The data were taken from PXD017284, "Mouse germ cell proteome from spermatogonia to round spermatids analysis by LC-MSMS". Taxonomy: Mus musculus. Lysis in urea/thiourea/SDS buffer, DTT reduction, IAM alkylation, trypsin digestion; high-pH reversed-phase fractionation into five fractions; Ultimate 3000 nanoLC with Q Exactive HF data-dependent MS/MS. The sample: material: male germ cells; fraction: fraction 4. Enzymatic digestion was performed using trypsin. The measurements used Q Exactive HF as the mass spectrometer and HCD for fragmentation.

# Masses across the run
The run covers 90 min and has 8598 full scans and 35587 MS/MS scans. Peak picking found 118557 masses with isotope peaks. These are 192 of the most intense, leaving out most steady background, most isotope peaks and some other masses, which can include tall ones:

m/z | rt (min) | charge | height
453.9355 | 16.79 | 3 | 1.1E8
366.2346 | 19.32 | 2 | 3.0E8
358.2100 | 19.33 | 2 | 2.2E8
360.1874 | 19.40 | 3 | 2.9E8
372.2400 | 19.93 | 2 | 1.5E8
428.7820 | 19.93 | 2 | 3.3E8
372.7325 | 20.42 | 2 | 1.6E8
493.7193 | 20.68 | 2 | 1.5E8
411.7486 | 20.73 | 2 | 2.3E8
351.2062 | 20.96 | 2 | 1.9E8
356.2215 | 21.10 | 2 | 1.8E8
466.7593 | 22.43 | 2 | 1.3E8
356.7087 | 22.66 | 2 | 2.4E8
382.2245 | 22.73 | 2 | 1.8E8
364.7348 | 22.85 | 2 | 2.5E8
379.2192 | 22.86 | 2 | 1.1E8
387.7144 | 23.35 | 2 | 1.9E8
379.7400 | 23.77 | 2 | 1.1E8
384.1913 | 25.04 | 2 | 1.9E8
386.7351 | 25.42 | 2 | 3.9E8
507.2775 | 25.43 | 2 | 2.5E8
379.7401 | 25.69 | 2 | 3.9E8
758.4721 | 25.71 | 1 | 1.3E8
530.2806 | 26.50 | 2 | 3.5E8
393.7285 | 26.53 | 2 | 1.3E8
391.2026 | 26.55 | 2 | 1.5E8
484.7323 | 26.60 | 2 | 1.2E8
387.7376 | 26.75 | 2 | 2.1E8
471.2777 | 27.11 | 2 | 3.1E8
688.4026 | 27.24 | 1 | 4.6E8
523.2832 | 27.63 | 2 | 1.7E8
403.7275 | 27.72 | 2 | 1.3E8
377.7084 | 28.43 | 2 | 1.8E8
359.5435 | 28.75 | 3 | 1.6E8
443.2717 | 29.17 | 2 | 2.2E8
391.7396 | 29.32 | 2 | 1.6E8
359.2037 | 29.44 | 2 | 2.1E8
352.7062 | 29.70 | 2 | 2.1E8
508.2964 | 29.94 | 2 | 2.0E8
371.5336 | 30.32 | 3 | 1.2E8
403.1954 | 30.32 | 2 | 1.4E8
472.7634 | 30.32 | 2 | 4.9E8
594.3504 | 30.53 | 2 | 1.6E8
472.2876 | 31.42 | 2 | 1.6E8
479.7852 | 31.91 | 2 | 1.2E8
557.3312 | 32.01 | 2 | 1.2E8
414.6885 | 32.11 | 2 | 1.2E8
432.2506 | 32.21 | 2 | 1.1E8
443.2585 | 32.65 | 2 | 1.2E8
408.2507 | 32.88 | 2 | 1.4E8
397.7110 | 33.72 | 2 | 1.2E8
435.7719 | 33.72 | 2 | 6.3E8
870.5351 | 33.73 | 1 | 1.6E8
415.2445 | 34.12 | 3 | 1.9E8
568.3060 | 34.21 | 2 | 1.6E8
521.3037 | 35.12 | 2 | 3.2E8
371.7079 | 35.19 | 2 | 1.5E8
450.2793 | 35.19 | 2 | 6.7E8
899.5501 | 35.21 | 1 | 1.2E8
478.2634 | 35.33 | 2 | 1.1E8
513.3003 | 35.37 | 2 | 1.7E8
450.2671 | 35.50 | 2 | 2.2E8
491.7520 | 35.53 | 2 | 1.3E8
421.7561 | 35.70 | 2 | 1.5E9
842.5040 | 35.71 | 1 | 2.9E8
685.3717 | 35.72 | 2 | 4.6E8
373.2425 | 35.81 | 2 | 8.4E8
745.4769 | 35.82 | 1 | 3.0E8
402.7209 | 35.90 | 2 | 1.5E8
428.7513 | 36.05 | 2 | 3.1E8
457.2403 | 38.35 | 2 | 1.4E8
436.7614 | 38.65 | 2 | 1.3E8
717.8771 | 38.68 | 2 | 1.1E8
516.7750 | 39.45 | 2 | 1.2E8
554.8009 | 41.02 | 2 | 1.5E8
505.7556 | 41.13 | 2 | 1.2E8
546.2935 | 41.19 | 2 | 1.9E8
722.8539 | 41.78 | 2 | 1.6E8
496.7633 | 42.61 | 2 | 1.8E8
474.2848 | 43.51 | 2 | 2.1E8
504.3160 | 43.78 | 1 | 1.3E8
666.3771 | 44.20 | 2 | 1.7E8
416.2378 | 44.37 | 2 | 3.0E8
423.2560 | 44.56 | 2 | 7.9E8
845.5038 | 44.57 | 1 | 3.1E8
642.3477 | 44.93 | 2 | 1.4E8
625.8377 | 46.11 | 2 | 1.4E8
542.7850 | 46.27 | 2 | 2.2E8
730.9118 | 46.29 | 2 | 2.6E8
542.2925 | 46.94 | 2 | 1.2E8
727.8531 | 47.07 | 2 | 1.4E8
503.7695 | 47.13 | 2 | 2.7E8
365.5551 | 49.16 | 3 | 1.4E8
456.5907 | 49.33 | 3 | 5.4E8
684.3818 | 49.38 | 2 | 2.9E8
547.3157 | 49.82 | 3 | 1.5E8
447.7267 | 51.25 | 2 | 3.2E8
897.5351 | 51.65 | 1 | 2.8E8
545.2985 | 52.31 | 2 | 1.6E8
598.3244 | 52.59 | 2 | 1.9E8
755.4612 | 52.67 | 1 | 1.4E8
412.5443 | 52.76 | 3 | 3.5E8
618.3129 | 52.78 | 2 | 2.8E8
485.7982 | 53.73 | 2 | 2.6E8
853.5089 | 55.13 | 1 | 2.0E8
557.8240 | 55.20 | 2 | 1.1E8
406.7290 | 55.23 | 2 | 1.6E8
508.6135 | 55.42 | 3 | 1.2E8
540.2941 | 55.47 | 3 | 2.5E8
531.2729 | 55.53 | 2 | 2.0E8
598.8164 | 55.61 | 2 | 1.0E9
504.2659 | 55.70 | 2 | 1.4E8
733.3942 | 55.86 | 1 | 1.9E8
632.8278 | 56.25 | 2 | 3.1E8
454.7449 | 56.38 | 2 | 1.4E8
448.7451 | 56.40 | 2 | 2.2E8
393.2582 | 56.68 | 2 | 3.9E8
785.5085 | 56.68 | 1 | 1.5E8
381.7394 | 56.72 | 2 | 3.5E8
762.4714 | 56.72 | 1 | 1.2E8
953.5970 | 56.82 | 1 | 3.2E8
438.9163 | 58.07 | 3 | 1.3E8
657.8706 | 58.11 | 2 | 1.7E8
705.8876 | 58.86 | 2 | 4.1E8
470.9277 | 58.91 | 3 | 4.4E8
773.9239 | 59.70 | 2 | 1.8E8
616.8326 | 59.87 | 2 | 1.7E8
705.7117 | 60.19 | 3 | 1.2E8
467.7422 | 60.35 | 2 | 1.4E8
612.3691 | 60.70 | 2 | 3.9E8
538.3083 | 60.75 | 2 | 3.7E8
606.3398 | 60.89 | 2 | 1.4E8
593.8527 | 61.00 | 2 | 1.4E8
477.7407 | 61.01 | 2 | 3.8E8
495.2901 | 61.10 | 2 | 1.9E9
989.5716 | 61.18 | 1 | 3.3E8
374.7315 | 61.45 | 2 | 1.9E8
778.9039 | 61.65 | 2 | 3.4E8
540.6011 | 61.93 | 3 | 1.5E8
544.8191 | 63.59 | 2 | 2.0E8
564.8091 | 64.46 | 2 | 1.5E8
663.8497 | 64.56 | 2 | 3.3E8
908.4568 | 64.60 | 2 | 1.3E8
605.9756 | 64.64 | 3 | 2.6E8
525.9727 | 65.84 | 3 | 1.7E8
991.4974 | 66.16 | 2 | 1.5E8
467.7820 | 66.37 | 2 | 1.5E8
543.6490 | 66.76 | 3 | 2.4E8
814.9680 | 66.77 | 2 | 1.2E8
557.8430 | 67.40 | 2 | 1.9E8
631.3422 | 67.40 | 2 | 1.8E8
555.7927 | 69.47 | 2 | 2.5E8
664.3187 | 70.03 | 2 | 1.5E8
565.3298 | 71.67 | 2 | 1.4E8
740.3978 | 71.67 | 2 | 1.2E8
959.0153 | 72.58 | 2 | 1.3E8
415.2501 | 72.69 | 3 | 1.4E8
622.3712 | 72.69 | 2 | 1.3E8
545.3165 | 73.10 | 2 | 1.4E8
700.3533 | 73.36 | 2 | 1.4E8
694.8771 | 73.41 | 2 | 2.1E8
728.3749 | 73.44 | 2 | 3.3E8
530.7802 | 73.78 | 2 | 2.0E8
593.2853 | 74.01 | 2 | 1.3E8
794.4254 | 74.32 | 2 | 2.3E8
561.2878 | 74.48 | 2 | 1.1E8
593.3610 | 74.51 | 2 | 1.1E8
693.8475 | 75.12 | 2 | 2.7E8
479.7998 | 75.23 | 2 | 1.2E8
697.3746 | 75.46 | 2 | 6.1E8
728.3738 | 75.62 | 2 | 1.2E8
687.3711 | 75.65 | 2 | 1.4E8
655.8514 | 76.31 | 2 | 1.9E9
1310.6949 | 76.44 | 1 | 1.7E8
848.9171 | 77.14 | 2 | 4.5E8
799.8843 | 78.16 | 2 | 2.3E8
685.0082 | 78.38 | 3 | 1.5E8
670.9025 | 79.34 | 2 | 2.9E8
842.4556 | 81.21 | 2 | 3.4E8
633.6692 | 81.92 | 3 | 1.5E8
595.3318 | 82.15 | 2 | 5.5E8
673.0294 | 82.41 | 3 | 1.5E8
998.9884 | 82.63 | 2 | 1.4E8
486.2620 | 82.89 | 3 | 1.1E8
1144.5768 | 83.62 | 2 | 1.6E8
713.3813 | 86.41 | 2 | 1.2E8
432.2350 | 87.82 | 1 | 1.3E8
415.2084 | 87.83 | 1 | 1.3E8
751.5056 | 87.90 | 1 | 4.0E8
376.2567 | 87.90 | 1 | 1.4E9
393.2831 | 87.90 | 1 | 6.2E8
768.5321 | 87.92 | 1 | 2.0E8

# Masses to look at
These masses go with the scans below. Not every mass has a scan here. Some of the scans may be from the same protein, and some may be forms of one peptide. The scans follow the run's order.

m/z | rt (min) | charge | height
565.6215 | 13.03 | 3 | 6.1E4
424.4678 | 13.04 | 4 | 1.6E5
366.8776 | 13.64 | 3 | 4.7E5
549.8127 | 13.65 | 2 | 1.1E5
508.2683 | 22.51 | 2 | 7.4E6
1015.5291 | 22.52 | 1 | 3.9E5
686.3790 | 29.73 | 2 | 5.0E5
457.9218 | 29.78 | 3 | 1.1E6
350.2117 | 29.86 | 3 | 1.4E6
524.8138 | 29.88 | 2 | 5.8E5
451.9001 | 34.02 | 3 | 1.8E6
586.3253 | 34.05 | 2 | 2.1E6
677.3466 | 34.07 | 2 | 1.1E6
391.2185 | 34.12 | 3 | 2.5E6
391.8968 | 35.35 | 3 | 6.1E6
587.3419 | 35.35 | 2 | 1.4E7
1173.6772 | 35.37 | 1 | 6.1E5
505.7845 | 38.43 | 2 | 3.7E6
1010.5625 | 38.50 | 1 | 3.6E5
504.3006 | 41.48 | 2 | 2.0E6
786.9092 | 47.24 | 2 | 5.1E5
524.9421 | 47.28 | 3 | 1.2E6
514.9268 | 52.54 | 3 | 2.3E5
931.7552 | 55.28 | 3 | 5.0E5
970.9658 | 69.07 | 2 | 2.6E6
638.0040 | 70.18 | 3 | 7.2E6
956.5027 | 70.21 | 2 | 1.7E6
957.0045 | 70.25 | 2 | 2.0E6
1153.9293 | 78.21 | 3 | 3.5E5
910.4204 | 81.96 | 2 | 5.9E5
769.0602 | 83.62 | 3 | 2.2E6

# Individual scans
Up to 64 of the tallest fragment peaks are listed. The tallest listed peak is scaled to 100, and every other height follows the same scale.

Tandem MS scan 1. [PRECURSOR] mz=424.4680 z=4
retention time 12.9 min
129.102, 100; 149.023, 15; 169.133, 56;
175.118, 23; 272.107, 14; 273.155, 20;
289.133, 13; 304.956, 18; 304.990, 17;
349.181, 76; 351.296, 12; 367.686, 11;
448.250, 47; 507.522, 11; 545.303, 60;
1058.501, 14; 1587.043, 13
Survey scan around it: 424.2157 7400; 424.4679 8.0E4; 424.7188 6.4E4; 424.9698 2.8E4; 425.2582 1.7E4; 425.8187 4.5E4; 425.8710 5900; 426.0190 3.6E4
Marked peaks:
| m/z | ion |
|---|---|
| 175.118 | y1 +R |
| 349.181 | y3 +SS |
| 448.250 | y4 +V |
| 545.303 | y5 +P |
| 273.155 | y5 2+ |
| 289.133 | b2 +KC[Carbamidomethyl] |
| 272.107 | b2-NH3 |
Leading candidate: KC[Carbamidomethyl]PESHSKPVPVSSR
Assignment confidence: 90%
Source protein: Centromere protein C (Cenpc, P49452)

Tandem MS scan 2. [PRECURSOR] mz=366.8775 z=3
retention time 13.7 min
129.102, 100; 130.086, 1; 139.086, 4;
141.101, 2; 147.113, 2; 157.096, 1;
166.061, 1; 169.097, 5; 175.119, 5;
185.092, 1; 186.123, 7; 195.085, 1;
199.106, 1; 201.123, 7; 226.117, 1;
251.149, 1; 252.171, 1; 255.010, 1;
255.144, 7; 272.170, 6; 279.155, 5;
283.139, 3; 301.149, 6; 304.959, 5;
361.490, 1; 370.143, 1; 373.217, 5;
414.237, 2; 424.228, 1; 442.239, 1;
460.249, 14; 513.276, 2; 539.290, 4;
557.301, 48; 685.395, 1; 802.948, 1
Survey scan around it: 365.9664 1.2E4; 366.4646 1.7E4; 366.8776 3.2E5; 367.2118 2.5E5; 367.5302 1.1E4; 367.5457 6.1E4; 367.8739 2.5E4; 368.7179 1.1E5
Marked peaks:
| m/z | ion |
|---|---|
| 175.119 | y1 +R |
| 272.170 | y2 +P |
| 373.217 | y3 +T |
| 460.249 | y4 +S |
| 557.301 | y5 +P |
| 279.155 | y5 2+ |
| 685.395 | y6 +K |
| 186.123 | b2 +GK |
| 301.149 | b3 +D |
| 414.237 | b4 +L |
| 255.144 | y2-NH3 |
| 442.239 | y4-H2O |
| 539.290 | y5-H2O |
| 169.097 | b2-NH3 |
| 283.139 | b3-H2O |
| 199.106 | b4-NH3 2+ |
| 157.096 | int. PS-CO |
| 185.092 | int. PS |
Leading candidate: GKDLKPSTPR
Assignment confidence: 99%
Source protein: Nucleophosmin (Npm1, Q61937)

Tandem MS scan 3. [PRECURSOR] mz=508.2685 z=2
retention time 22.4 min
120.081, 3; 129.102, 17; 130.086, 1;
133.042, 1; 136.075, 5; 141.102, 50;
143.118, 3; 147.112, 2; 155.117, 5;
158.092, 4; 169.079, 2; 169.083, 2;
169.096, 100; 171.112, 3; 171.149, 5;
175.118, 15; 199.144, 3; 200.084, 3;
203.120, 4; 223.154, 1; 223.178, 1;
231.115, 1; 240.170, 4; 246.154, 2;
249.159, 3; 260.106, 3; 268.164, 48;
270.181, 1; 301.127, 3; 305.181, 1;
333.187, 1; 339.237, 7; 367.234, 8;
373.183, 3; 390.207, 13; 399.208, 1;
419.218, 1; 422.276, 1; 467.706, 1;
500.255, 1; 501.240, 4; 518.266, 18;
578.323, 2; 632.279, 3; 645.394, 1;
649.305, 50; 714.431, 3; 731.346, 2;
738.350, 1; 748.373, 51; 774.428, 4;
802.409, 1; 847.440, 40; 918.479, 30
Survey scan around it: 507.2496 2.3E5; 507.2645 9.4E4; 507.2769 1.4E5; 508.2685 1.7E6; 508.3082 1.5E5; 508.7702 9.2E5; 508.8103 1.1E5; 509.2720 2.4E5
Marked peaks:
| m/z | ion |
|---|---|
| 175.118 | y1 +R |
| 246.154 | y2 +A |
| 333.187 | y3 +S |
| 390.207 | y4 +G |
| 518.266 | y5 +Q |
| 649.305 | y6 +M |
| 748.373 | y7 +V |
| 847.440 | y8 +V |
| 918.479 | y9 +A |
| 169.096 | b2 +PA |
| 268.164 | b3 +V |
| 367.234 | b4 +V |
| 158.092 | y1-NH3 |
| 373.183 | y4-NH3 |
| 500.255 | y5-H2O |
| 501.240 | y5-NH3 |
| 632.279 | y6-NH3 |
| 731.346 | y7-NH3 |
| 141.102 | a2 |
| 240.170 | a3 |
| 339.237 | a4 |
| 143.118 | int. AV-CO |
| 171.112 | int. AV |
| 171.149 | int. VV-CO |
| 199.144 | int. VV |
| 203.120 | int. VM-CO |
| 231.115 | int. VM |
| 260.106 | int. MQ |
| 270.181 | int. AVV |
Leading candidate: PAVVMQGSAR
Assignment confidence: 99%
Source protein: DNA-directed RNA polymerase II subunit RPB1 (Polr2a, P08775)

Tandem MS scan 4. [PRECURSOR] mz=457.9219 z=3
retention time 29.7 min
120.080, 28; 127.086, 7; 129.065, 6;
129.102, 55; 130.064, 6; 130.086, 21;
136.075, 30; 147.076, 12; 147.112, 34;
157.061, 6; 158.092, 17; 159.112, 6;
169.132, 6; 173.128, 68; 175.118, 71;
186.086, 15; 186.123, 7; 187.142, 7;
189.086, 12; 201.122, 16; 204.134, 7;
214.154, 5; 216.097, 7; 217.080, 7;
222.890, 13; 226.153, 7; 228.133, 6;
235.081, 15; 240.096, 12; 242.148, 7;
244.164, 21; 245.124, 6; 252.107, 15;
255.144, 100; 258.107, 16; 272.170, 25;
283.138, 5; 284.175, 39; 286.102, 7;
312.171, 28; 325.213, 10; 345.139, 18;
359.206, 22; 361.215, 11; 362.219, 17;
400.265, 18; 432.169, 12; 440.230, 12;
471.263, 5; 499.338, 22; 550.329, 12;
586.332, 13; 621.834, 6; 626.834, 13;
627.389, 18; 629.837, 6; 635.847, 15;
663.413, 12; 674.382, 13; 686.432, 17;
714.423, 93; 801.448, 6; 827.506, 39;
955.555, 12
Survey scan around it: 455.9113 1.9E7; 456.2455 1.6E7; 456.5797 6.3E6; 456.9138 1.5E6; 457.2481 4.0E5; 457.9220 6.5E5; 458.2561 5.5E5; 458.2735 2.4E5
Marked peaks:
| m/z | ion |
|---|---|
| 147.112 | y1 +K |
| 244.164 | y2 +P |
| 400.265 | y3 +R |
| 499.338 | y4 +V |
| 627.389 | y5 +Q |
| 714.423 | y6 +S |
| 827.506 | y7 +I |
| 955.555 | y8 +Q |
| 629.837 | y11 2+ +SSE |
| 201.122 | b2 +IS |
| 129.102 | y1-H2O |
| 130.086 | y1-NH3 |
| 226.153 | y2-H2O |
| 173.128 | a2 |
| 345.139 | int. SEQ |
| 432.169 | int. SSEQ |
| 471.263 | int. SQVR |
Leading candidate: ISSEQISQVRPK
Assignment confidence: 99%
Source protein: Protein Mdm4 (Mdm4, O35618)

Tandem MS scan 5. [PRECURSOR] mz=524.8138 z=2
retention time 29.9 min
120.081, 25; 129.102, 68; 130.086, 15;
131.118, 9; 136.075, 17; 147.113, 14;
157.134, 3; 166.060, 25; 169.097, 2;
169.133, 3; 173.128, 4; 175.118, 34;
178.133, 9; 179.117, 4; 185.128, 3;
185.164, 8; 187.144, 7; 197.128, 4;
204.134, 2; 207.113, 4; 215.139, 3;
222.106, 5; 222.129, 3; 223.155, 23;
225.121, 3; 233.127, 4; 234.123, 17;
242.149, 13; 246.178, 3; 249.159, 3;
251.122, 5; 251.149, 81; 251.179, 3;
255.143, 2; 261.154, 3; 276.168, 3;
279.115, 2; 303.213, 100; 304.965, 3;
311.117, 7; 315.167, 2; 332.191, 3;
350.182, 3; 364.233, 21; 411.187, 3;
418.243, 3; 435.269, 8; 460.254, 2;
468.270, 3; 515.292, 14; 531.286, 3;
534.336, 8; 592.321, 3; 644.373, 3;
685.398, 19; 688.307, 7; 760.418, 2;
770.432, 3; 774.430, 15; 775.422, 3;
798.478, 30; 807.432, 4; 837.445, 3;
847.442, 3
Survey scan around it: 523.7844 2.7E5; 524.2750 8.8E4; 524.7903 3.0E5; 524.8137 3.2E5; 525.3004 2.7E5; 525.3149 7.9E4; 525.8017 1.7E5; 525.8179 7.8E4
Marked peaks:
| m/z | ion |
|---|---|
| 175.118 | y1 +R |
| 303.213 | y2 +K |
| 418.243 | y3 +N[Deamidated] |
| 515.292 | y4 +P |
| 685.398 | y6 +AV |
| 798.478 | y7 +L |
| 468.270 | y8 2+ +H |
| 251.149 | b2 +LH |
| 364.233 | b3 +L |
| 435.269 | b4 +A |
| 534.336 | b5 +V |
| 223.155 | a2 |
| 157.134 | int. LA-CO |
| 169.133 | int. VP-CO |
| 185.128 | int. LA |
| 197.128 | int. VP |
Leading candidate: LHLAVPN[Deamidated]KR
Assignment confidence: 99%
Source protein: GTP-binding protein 4 (Gtpbp4, Q99ME9)

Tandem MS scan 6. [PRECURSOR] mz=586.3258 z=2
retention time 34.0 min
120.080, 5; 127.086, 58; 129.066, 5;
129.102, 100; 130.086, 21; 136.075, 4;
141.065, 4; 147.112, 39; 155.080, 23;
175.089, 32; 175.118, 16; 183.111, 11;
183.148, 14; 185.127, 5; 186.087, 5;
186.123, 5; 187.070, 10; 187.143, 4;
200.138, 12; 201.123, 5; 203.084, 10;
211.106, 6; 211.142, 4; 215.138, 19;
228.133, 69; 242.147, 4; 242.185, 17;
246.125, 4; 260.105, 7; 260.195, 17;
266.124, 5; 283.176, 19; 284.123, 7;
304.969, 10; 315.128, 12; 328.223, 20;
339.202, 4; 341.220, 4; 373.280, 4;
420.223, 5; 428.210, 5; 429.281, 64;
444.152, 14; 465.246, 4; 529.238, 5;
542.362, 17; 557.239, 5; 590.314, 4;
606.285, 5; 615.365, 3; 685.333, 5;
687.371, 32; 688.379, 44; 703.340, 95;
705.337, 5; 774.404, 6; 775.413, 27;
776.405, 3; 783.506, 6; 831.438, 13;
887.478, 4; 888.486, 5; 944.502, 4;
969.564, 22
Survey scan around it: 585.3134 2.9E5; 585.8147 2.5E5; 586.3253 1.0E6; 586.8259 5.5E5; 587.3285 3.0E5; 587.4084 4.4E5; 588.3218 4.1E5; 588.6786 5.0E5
Marked peaks:
| m/z | ion |
|---|---|
| 147.112 | y1 +K |
| 429.281 | y4 +PGK |
| 542.362 | y5 +L |
| 783.506 | y7 +QL |
| 969.564 | y9 +GE |
| 203.084 | b2 +AM |
| 260.105 | b3 +G |
| 129.102 | y1-H2O |
| 130.086 | y1-NH3 |
| 175.089 | a2 |
| 283.176 | int. PGK |
| 315.128 | int. GEQ |
| 428.210 | int. GEQL |
Leading candidate: AMGEQLLPGKK
Assignment confidence: 99%
Source protein: Pumilio homolog 1 (Pum1, Q80U78)

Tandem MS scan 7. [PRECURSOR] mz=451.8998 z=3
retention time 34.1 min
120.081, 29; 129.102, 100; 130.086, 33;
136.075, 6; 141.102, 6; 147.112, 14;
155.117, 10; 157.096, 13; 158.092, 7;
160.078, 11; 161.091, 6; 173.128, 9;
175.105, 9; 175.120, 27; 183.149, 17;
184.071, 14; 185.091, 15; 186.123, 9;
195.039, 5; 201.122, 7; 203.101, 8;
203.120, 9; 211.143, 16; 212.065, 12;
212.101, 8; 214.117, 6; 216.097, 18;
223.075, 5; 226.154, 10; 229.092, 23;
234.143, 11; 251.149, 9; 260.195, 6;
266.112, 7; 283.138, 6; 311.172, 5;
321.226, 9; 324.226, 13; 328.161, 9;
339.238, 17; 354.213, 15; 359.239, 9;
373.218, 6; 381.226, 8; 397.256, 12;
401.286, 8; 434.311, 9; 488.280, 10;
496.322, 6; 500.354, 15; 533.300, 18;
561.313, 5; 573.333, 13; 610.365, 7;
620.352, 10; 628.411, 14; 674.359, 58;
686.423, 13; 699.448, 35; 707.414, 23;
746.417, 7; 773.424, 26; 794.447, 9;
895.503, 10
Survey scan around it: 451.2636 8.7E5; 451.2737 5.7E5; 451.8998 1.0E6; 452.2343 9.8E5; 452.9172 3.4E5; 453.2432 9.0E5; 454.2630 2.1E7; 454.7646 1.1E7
Marked peaks:
| m/z | ion |
|---|---|
| 147.112 | y1 +K |
| 260.195 | y2 +L |
| 397.256 | y3 +H |
| 496.322 | y4 +V |
| 610.365 | y5 +N |
| 707.414 | y6 +P |
| 354.213 | y6 2+ |
| 794.447 | y7 +S |
| 895.503 | y8 +T |
| 229.092 | b2 +NN |
| 328.161 | b3 +V |
| 129.102 | y1-H2O |
| 130.086 | y1-NH3 |
| 212.065 | b2-NH3 |
Leading candidate: NNVMTSPNVHLK
Assignment confidence: 99%
Source protein: Centromere protein C (Cenpc, P49452)

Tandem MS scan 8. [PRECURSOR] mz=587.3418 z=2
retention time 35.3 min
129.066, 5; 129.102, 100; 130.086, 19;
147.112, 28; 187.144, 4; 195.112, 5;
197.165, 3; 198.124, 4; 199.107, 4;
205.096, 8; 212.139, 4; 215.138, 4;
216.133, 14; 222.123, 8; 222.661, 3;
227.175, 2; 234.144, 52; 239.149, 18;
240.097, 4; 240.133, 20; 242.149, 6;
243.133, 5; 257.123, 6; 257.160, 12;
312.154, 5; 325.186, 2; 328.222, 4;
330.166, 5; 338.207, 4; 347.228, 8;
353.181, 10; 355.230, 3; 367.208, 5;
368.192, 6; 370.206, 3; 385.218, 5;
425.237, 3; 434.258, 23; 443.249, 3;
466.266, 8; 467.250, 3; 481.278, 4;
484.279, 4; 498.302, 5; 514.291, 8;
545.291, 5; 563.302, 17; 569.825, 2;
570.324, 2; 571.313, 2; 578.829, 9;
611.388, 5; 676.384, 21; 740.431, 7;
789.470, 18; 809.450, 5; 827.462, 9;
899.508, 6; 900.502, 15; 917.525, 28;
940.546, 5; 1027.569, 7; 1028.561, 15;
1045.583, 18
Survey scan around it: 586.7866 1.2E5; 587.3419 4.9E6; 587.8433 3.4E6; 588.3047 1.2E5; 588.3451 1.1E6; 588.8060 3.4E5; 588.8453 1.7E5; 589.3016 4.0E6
Marked peaks:
| m/z | ion |
|---|---|
| 147.112 | y1 +K |
| 234.144 | y2 +S |
| 347.228 | y3 +L |
| 434.258 | y4 +S |
| 563.302 | y5 +E |
| 676.384 | y6 +L |
| 789.470 | y7 +L |
| 917.525 | y8 +Q |
| 1045.583 | y9 +Q |
| 257.160 | b2 +KQ |
| 385.218 | b3 +Q |
| 498.302 | b4 +L |
| 611.388 | b5 +L |
| 740.431 | b6 +E |
| 827.462 | b7 +S |
| 940.546 | b8 +L |
| 1027.569 | b9 +S |
| 514.291 | b9 2+ |
| 129.102 | y1-H2O |
| 130.086 | y1-NH3 |
| 216.133 | y2-H2O |
| 545.291 | y5-H2O |
| 899.508 | y8-H2O |
| 900.502 | y8-NH3 |
| 1028.561 | y9-NH3 |
| 239.149 | b2-H2O |
| 240.133 | b2-NH3 |
| 367.208 | b3-H2O |
| 368.192 | b3-NH3 |
| 481.278 | b4-NH3 |
| 809.450 | b7-H2O |
| 578.829 | precursor-NH3 2+ |
| 215.138 | int. LE-CO |
| 227.175 | int. LL |
| 242.149 | int. QL |
| 243.133 | int. LE |
| 257.123 | int. QQ |
| 312.154 | int. LES-H2O |
| 330.166 | int. LES |
| 355.230 | int. QLL |
| 370.206 | int. QQL |
| 443.249 | int. LLES |
| 484.279 | int. QLLE |
Leading candidate: KQQLLESLSK
Assignment confidence: 99%
Source protein: Centrosomal protein of 55 kDa (Cep55, Q8BT07)

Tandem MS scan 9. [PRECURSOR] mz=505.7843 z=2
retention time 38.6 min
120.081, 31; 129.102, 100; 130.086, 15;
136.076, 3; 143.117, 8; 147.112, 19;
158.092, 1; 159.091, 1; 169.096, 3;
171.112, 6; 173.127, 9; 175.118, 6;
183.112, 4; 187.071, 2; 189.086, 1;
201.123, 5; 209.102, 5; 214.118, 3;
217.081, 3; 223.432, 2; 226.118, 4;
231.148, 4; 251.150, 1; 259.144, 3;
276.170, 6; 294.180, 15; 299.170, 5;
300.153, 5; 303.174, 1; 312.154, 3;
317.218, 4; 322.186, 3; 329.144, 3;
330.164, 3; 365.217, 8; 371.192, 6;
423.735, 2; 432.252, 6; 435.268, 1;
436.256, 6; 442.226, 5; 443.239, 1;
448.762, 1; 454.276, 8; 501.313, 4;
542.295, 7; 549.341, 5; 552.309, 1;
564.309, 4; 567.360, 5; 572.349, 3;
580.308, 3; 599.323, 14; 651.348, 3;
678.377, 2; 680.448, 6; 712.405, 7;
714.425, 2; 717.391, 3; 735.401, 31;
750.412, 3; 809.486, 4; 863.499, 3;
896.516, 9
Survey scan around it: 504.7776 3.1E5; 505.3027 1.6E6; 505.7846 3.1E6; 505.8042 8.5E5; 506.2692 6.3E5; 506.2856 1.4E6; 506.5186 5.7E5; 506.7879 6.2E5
Marked peaks:
| m/z | ion |
|---|---|
| 147.112 | y1 +K |
| 294.180 | y2 +F |
| 365.217 | y3 +A |
| 436.256 | y4 +A |
| 549.341 | y5 +I |
| 678.377 | y6 +E |
| 735.401 | y7 +G |
| 863.499 | y8 +K |
| 432.252 | y8 2+ |
| 276.170 | b2 +FK |
| 717.391 | b7 |
| 129.102 | y1-H2O |
| 130.086 | y1-NH3 |
| 259.144 | b2-NH3 |
| 300.153 | int. GEI |
| 371.192 | int. GEIA |
| 120.081 | Imm-F |
Leading candidate: FKGEIAAFK
Assignment confidence: 99%
Source protein: Centrosomal protein of 55 kDa (Cep55, Q8BT07)

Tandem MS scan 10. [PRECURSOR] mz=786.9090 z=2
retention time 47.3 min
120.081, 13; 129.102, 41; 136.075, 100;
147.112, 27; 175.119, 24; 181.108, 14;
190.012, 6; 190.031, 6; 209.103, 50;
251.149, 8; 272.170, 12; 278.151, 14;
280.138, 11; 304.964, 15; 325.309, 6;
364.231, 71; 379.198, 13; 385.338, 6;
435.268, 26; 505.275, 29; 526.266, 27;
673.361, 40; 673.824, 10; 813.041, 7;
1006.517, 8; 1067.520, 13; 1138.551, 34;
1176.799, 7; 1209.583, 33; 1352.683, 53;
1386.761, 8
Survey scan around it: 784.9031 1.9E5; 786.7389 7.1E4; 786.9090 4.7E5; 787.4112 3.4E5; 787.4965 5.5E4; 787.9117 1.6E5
Marked peaks:
| m/z | ion |
|---|---|
| 147.112 | y1 +K |
| 278.151 | y2 +M |
| 379.198 | y3 +T |
| 526.266 | y4 +F |
| 1067.520 | y10 |
| 1138.551 | y11 +A |
| 1209.583 | y12 +A |
| 673.824 | y13 2+ +H |
| 364.231 | b3 +ILH |
| 435.268 | b4 +A |
| 129.102 | y1-H2O |
| 280.138 | int. HAA |
| 120.081 | Imm-F |
Leading candidate: ILHAAGAQGEVFTMK
Assignment confidence: 99%
Source protein: Protein Mdm4 (Mdm4, O35618)

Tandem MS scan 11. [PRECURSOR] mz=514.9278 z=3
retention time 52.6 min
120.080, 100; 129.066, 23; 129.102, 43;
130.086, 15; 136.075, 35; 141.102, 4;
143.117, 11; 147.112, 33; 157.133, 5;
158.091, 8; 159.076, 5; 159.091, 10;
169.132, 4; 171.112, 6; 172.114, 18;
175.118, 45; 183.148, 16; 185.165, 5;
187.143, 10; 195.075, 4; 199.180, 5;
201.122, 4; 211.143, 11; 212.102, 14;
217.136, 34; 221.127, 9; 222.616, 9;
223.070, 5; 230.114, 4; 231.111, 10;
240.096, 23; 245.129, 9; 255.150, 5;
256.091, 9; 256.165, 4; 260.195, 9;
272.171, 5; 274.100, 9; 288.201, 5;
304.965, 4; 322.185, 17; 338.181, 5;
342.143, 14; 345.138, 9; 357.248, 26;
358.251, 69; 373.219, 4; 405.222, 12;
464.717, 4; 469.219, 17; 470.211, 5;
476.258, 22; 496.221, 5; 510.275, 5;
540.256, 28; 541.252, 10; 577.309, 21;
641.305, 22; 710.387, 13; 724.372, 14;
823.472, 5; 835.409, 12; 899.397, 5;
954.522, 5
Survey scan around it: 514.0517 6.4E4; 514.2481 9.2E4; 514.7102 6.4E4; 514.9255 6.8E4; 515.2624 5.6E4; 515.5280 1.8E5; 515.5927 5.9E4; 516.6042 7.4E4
Marked peaks:
| m/z | ion |
|---|---|
| 175.118 | y1 +R |
| 272.171 | y2 +P |
| 373.219 | y3 +T |
| 510.275 | y4 +H |
| 710.387 | y6 +TV |
| 823.472 | y7 +I |
| 954.522 | y8 +M |
| 245.129 | b2 +ML |
| 158.091 | y1-NH3 |
| 255.150 | y2-NH3 |
| 641.305 | y12-NH3 2+ |
| 342.143 | b3-H2O |
| 217.136 | a2 |
Leading candidate: MLDSAAMITVHTPR
Assignment confidence: 99%
Source protein: Ubiquitin-like domain-containing CTD phosphatase 1 (Ublcp1, Q8BGR9)

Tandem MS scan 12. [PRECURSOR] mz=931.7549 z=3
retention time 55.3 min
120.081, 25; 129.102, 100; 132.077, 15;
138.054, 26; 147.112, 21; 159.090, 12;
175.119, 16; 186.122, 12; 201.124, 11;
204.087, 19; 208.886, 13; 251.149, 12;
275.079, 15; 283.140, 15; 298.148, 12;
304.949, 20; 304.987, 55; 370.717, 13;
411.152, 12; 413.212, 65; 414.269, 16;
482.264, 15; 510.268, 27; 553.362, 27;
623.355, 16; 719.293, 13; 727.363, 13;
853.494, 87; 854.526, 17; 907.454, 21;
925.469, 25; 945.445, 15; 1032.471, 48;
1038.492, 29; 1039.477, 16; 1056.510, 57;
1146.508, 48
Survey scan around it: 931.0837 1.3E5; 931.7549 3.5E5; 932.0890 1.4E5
Marked peaks:
| m/z | ion |
|---|---|
| 147.112 | y1 +K |
| 413.212 | y3 +HE |
| 727.363 | y6 +NSI |
| 945.445 | y8 +SM |
| 1032.471 | y9 +S |
| 1146.508 | y10 +N |
| 510.268 | b5 |
| 623.355 | b6 +L |
| 925.469 | b9 +SQS |
| 1056.510 | b10 +M |
| 129.102 | y1-H2O |
| 907.454 | b9-H2O |
| 1038.492 | b10-H2O |
| 1039.477 | b10-NH3 |
| 201.124 | int. LS |
| 251.149 | int. LH |
| 275.079 | int. NC[Carbamidomethyl] |
| 283.140 | int. PAN |
| 120.081 | Imm-F |
Leading candidate: ASTLHLSQSMPANC[Carbamidomethyl]FNSSMNSIHEK isolated at M+2
Assignment confidence: 90%
Source protein: Centrosomal protein of 55 kDa (Cep55, Q8BT07)

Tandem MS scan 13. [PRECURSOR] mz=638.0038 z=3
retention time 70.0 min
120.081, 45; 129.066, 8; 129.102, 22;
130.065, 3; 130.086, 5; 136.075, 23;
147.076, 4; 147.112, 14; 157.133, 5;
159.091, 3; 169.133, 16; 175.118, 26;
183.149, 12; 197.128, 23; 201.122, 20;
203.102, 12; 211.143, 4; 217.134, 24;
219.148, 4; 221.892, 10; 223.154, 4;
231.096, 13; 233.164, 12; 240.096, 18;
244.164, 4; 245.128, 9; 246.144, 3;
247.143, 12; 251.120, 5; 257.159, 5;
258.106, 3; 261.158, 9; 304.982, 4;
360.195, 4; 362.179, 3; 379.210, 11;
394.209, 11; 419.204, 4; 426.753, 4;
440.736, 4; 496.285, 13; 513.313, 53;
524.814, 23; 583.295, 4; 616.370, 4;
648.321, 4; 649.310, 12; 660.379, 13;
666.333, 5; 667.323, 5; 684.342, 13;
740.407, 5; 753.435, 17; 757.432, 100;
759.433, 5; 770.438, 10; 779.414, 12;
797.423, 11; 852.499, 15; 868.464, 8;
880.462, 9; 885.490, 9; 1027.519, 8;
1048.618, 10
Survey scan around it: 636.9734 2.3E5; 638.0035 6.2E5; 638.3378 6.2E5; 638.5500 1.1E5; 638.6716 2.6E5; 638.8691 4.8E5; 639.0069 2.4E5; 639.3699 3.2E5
Marked peaks:
| m/z | ion |
|---|---|
| 175.118 | y1 +R |
| 513.313 | y4 +PLQ |
| 257.159 | y4 2+ |
| 660.379 | y5 +F |
| 757.432 | y6 +P |
| 885.490 | y7 +Q |
| 379.210 | b3 +QLH |
| 583.295 | b5 +GF |
| 684.342 | b6 +T |
| 797.423 | b7 +I |
| 1027.519 | b9 +TE |
| 496.285 | y4-NH3 |
| 740.407 | y6-NH3 |
| 868.464 | y7-NH3 |
| 362.179 | b3-NH3 |
| 419.204 | b4-NH3 |
| 666.333 | b6-H2O |
| 667.323 | b6-NH3 |
| 779.414 | b7-H2O |
| 880.462 | b8-H2O |
| 440.736 | b8-H2O 2+ |
| 183.149 | int. PL-CO |
| 203.102 | int. TE-CO |
| 211.143 | int. PL |
| 217.134 | int. PF-CO |
| 231.096 | int. TE |
| 240.096 | int. EQ-H2O |
| 245.128 | int. PF |
| 258.106 | int. EQ |
| 120.081 | Imm-F |
Leading candidate: QLHGFTITEQPFPLQR
Assignment confidence: 99%
Source protein: Centrosomal protein of 55 kDa (Cep55, Q8BT07)
Probably co-isolated: DIPVVHQLLSR (2+), giving y5 616.370, y6 753.435, y7 852.499, y9 1048.618

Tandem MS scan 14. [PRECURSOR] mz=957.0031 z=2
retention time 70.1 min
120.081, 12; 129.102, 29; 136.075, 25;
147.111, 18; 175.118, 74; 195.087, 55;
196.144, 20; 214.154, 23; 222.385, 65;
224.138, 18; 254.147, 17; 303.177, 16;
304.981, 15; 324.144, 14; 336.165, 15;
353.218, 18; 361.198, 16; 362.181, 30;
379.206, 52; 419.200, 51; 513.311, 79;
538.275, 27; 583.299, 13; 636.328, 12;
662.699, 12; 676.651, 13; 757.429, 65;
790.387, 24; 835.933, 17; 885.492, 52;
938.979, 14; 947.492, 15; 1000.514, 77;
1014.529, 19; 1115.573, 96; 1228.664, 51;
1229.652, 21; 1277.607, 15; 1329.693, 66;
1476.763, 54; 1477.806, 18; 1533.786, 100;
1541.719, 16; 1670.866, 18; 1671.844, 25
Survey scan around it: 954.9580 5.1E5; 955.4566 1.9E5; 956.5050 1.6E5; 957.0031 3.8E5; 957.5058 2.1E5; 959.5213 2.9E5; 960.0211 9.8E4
Marked peaks:
| m/z | ion |
|---|---|
| 175.118 | y1 +R |
| 303.177 | y2 +Q |
| 513.311 | y4 +PL |
| 757.429 | y6 +PF |
| 885.492 | y7 +Q |
| 1014.529 | y8 +E |
| 1115.573 | y9 +T |
| 1228.664 | y10 +I |
| 1329.693 | y11 +T |
| 1476.763 | y12 +F |
| 1533.786 | y13 +G |
| 1670.866 | y14 +H |
| 835.933 | y14 2+ |
| 379.206 | b3 +QLH |
| 583.299 | b5 +GF |
| 224.138 | b2-H2O |
| 361.198 | b3-H2O |
| 362.181 | b3-NH3 |
| 419.200 | b4-NH3 |
| 214.154 | a2 |
| 947.492 | precursor-H2O 2+ |
| 195.087 | int. HG |
| 120.081 | Imm-F |
Leading candidate: QLHGFTITEQPFPLQR isolated at M+1
Assignment confidence: 99%
Source protein: Centrosomal protein of 55 kDa (Cep55, Q8BT07)

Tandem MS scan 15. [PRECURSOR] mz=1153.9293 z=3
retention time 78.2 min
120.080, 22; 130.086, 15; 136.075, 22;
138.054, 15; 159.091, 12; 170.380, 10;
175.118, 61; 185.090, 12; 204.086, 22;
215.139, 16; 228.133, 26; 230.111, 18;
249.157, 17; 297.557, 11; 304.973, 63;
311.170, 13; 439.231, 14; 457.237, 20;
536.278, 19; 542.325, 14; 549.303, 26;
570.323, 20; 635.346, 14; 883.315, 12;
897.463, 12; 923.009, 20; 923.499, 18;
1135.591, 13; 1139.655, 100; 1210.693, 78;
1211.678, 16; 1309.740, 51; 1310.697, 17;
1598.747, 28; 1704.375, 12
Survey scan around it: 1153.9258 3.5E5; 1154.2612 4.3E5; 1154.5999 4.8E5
Marked peaks:
| m/z | ion |
|---|---|
| 175.118 | y1 +R |
| 1139.655 | y11 |
| 1210.693 | y12 +A |
| 1309.740 | y13 +V |
| 923.009 | y19 2+ |
| 228.133 | b2 +NL |
| 457.237 | b4 +TQ |
| 570.323 | b5 +I |
| 311.170 | b3-H2O |
| 439.231 | b4-H2O |
| 1598.747 | b15-NH3 |
| 542.325 | a5 |
| 185.090 | int. SP |
| 215.139 | int. LT |
| 230.111 | int. TQ |
| 536.278 | int. PGPGQV |
Leading candidate: NLTQIPDSDNMVVTSPGPGQVVAPVSGNNLGILR
Assignment confidence: 60%
Source protein: Syntenin-2 (Sdcbp2, Q99JZ0), if the peptide is right

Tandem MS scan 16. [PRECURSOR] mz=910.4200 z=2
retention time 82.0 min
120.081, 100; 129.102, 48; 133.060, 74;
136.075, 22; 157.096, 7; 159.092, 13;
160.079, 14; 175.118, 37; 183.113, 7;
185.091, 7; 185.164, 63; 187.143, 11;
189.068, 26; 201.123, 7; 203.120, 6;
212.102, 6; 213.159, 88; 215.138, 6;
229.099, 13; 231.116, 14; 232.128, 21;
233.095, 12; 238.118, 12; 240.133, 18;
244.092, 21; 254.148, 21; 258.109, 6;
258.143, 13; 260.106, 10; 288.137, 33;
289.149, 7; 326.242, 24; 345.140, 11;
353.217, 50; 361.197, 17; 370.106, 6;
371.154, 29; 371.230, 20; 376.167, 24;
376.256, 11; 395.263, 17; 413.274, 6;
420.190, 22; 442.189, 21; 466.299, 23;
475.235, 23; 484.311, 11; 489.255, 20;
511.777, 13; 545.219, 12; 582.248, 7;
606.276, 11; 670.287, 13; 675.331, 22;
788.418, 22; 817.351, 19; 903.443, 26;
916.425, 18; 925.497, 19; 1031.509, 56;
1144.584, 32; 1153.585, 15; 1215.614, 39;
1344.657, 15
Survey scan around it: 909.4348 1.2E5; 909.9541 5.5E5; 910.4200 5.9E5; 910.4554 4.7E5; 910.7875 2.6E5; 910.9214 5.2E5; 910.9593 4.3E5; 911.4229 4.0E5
Marked peaks:
| m/z | ion |
|---|---|
| 175.118 | y1 +R |
| 361.197 | y2 +W |
| 489.255 | y3 +Q |
| 675.331 | y4 +W |
| 788.418 | y5 +L |
| 903.443 | y6 +D |
| 1031.509 | y7 +Q |
| 1144.584 | y8 +I |
| 1215.614 | y9 +A |
| 1344.657 | y10 +E |
| 233.095 | b2 +MT |
| 345.140 | int. TDQ |
| 159.092 | Imm-W |
Leading candidate: MTDQEAIQDLWQWR
Assignment confidence: 99%
Source protein: Nucleophosmin (Npm1, Q61937)

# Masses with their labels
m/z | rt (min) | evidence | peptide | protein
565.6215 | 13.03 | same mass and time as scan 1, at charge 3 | KC[Carbamidomethyl]PESHSKPVPVSSR | Cenpc
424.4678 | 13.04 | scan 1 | KC[Carbamidomethyl]PESHSKPVPVSSR | Cenpc
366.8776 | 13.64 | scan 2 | GKDLKPSTPR | Npm1
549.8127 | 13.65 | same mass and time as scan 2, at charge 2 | GKDLKPSTPR | Npm1
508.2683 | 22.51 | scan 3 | PAVVMQGSAR | Polr2a
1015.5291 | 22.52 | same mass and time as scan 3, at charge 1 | PAVVMQGSAR | Polr2a
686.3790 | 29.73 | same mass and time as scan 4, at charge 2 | ISSEQISQVRPK | Mdm4
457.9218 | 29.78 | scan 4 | ISSEQISQVRPK | Mdm4
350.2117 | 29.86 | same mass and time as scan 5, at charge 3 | LHLAVPN[Deamidated]KR | Gtpbp4
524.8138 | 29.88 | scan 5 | LHLAVPN[Deamidated]KR | Gtpbp4
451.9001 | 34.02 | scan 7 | NNVMTSPNVHLK | Cenpc
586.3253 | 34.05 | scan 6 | AMGEQLLPGKK | Pum1
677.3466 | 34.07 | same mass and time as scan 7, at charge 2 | NNVMTSPNVHLK | Cenpc
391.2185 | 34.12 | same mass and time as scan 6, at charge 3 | AMGEQLLPGKK | Pum1
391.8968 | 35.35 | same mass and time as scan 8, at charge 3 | KQQLLESLSK | Cep55
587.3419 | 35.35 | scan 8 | KQQLLESLSK | Cep55
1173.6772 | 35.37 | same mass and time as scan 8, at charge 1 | KQQLLESLSK | Cep55
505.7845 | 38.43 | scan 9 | FKGEIAAFK | Cep55
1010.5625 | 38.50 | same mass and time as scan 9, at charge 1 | FKGEIAAFK | Cep55
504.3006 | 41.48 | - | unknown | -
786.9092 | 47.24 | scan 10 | ILHAAGAQGEVFTMK | Mdm4
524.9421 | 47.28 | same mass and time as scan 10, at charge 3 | ILHAAGAQGEVFTMK | Mdm4
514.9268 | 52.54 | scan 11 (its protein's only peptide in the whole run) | MLDSAAMITVHTPR | Ublcp1 (rests on one peptide)
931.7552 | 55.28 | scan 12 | ASTLHLSQSMPANC[Carbamidomethyl]FNSSMNSIHEK isolated at M+2 | Cep55
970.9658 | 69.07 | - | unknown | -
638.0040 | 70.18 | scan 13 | QLHGFTITEQPFPLQR | Cep55
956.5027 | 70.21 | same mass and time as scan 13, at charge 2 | QLHGFTITEQPFPLQR | Cep55
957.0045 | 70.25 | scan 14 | QLHGFTITEQPFPLQR isolated at M+1 | Cep55
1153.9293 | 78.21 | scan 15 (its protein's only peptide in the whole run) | NLTQIPDSDNMVVTSPGPGQVVAPVSGNNLGILR (uncertain) | Sdcbp2, if the peptide is right (rests on one peptide)
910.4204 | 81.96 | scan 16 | MTDQEAIQDLWQWR | Npm1
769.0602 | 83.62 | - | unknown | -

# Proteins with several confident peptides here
- Scans 1 and 7: 2 peptides of Centromere protein C (Cenpc, P49452). These scans cover residues 75-89 and 607-618 of its 906 residues.
- Scans 2 and 16: 2 peptides of Nucleophosmin (Npm1, Q61937). These scans cover residues 210-219 and 276-289 of its 292 residues.
- Scans 4 and 10: 2 peptides of Protein Mdm4 (Mdm4, O35618). These scans cover residues 19-30 and 36-50 of its 489 residues.
- Scans 8, 9, 12, 13 and 14: 4 peptides of Centrosomal protein of 55 kDa (Cep55, Q8BT07). These scans cover residues 30-38, 114-123, 146-170 and 398-413 of its 462 residues.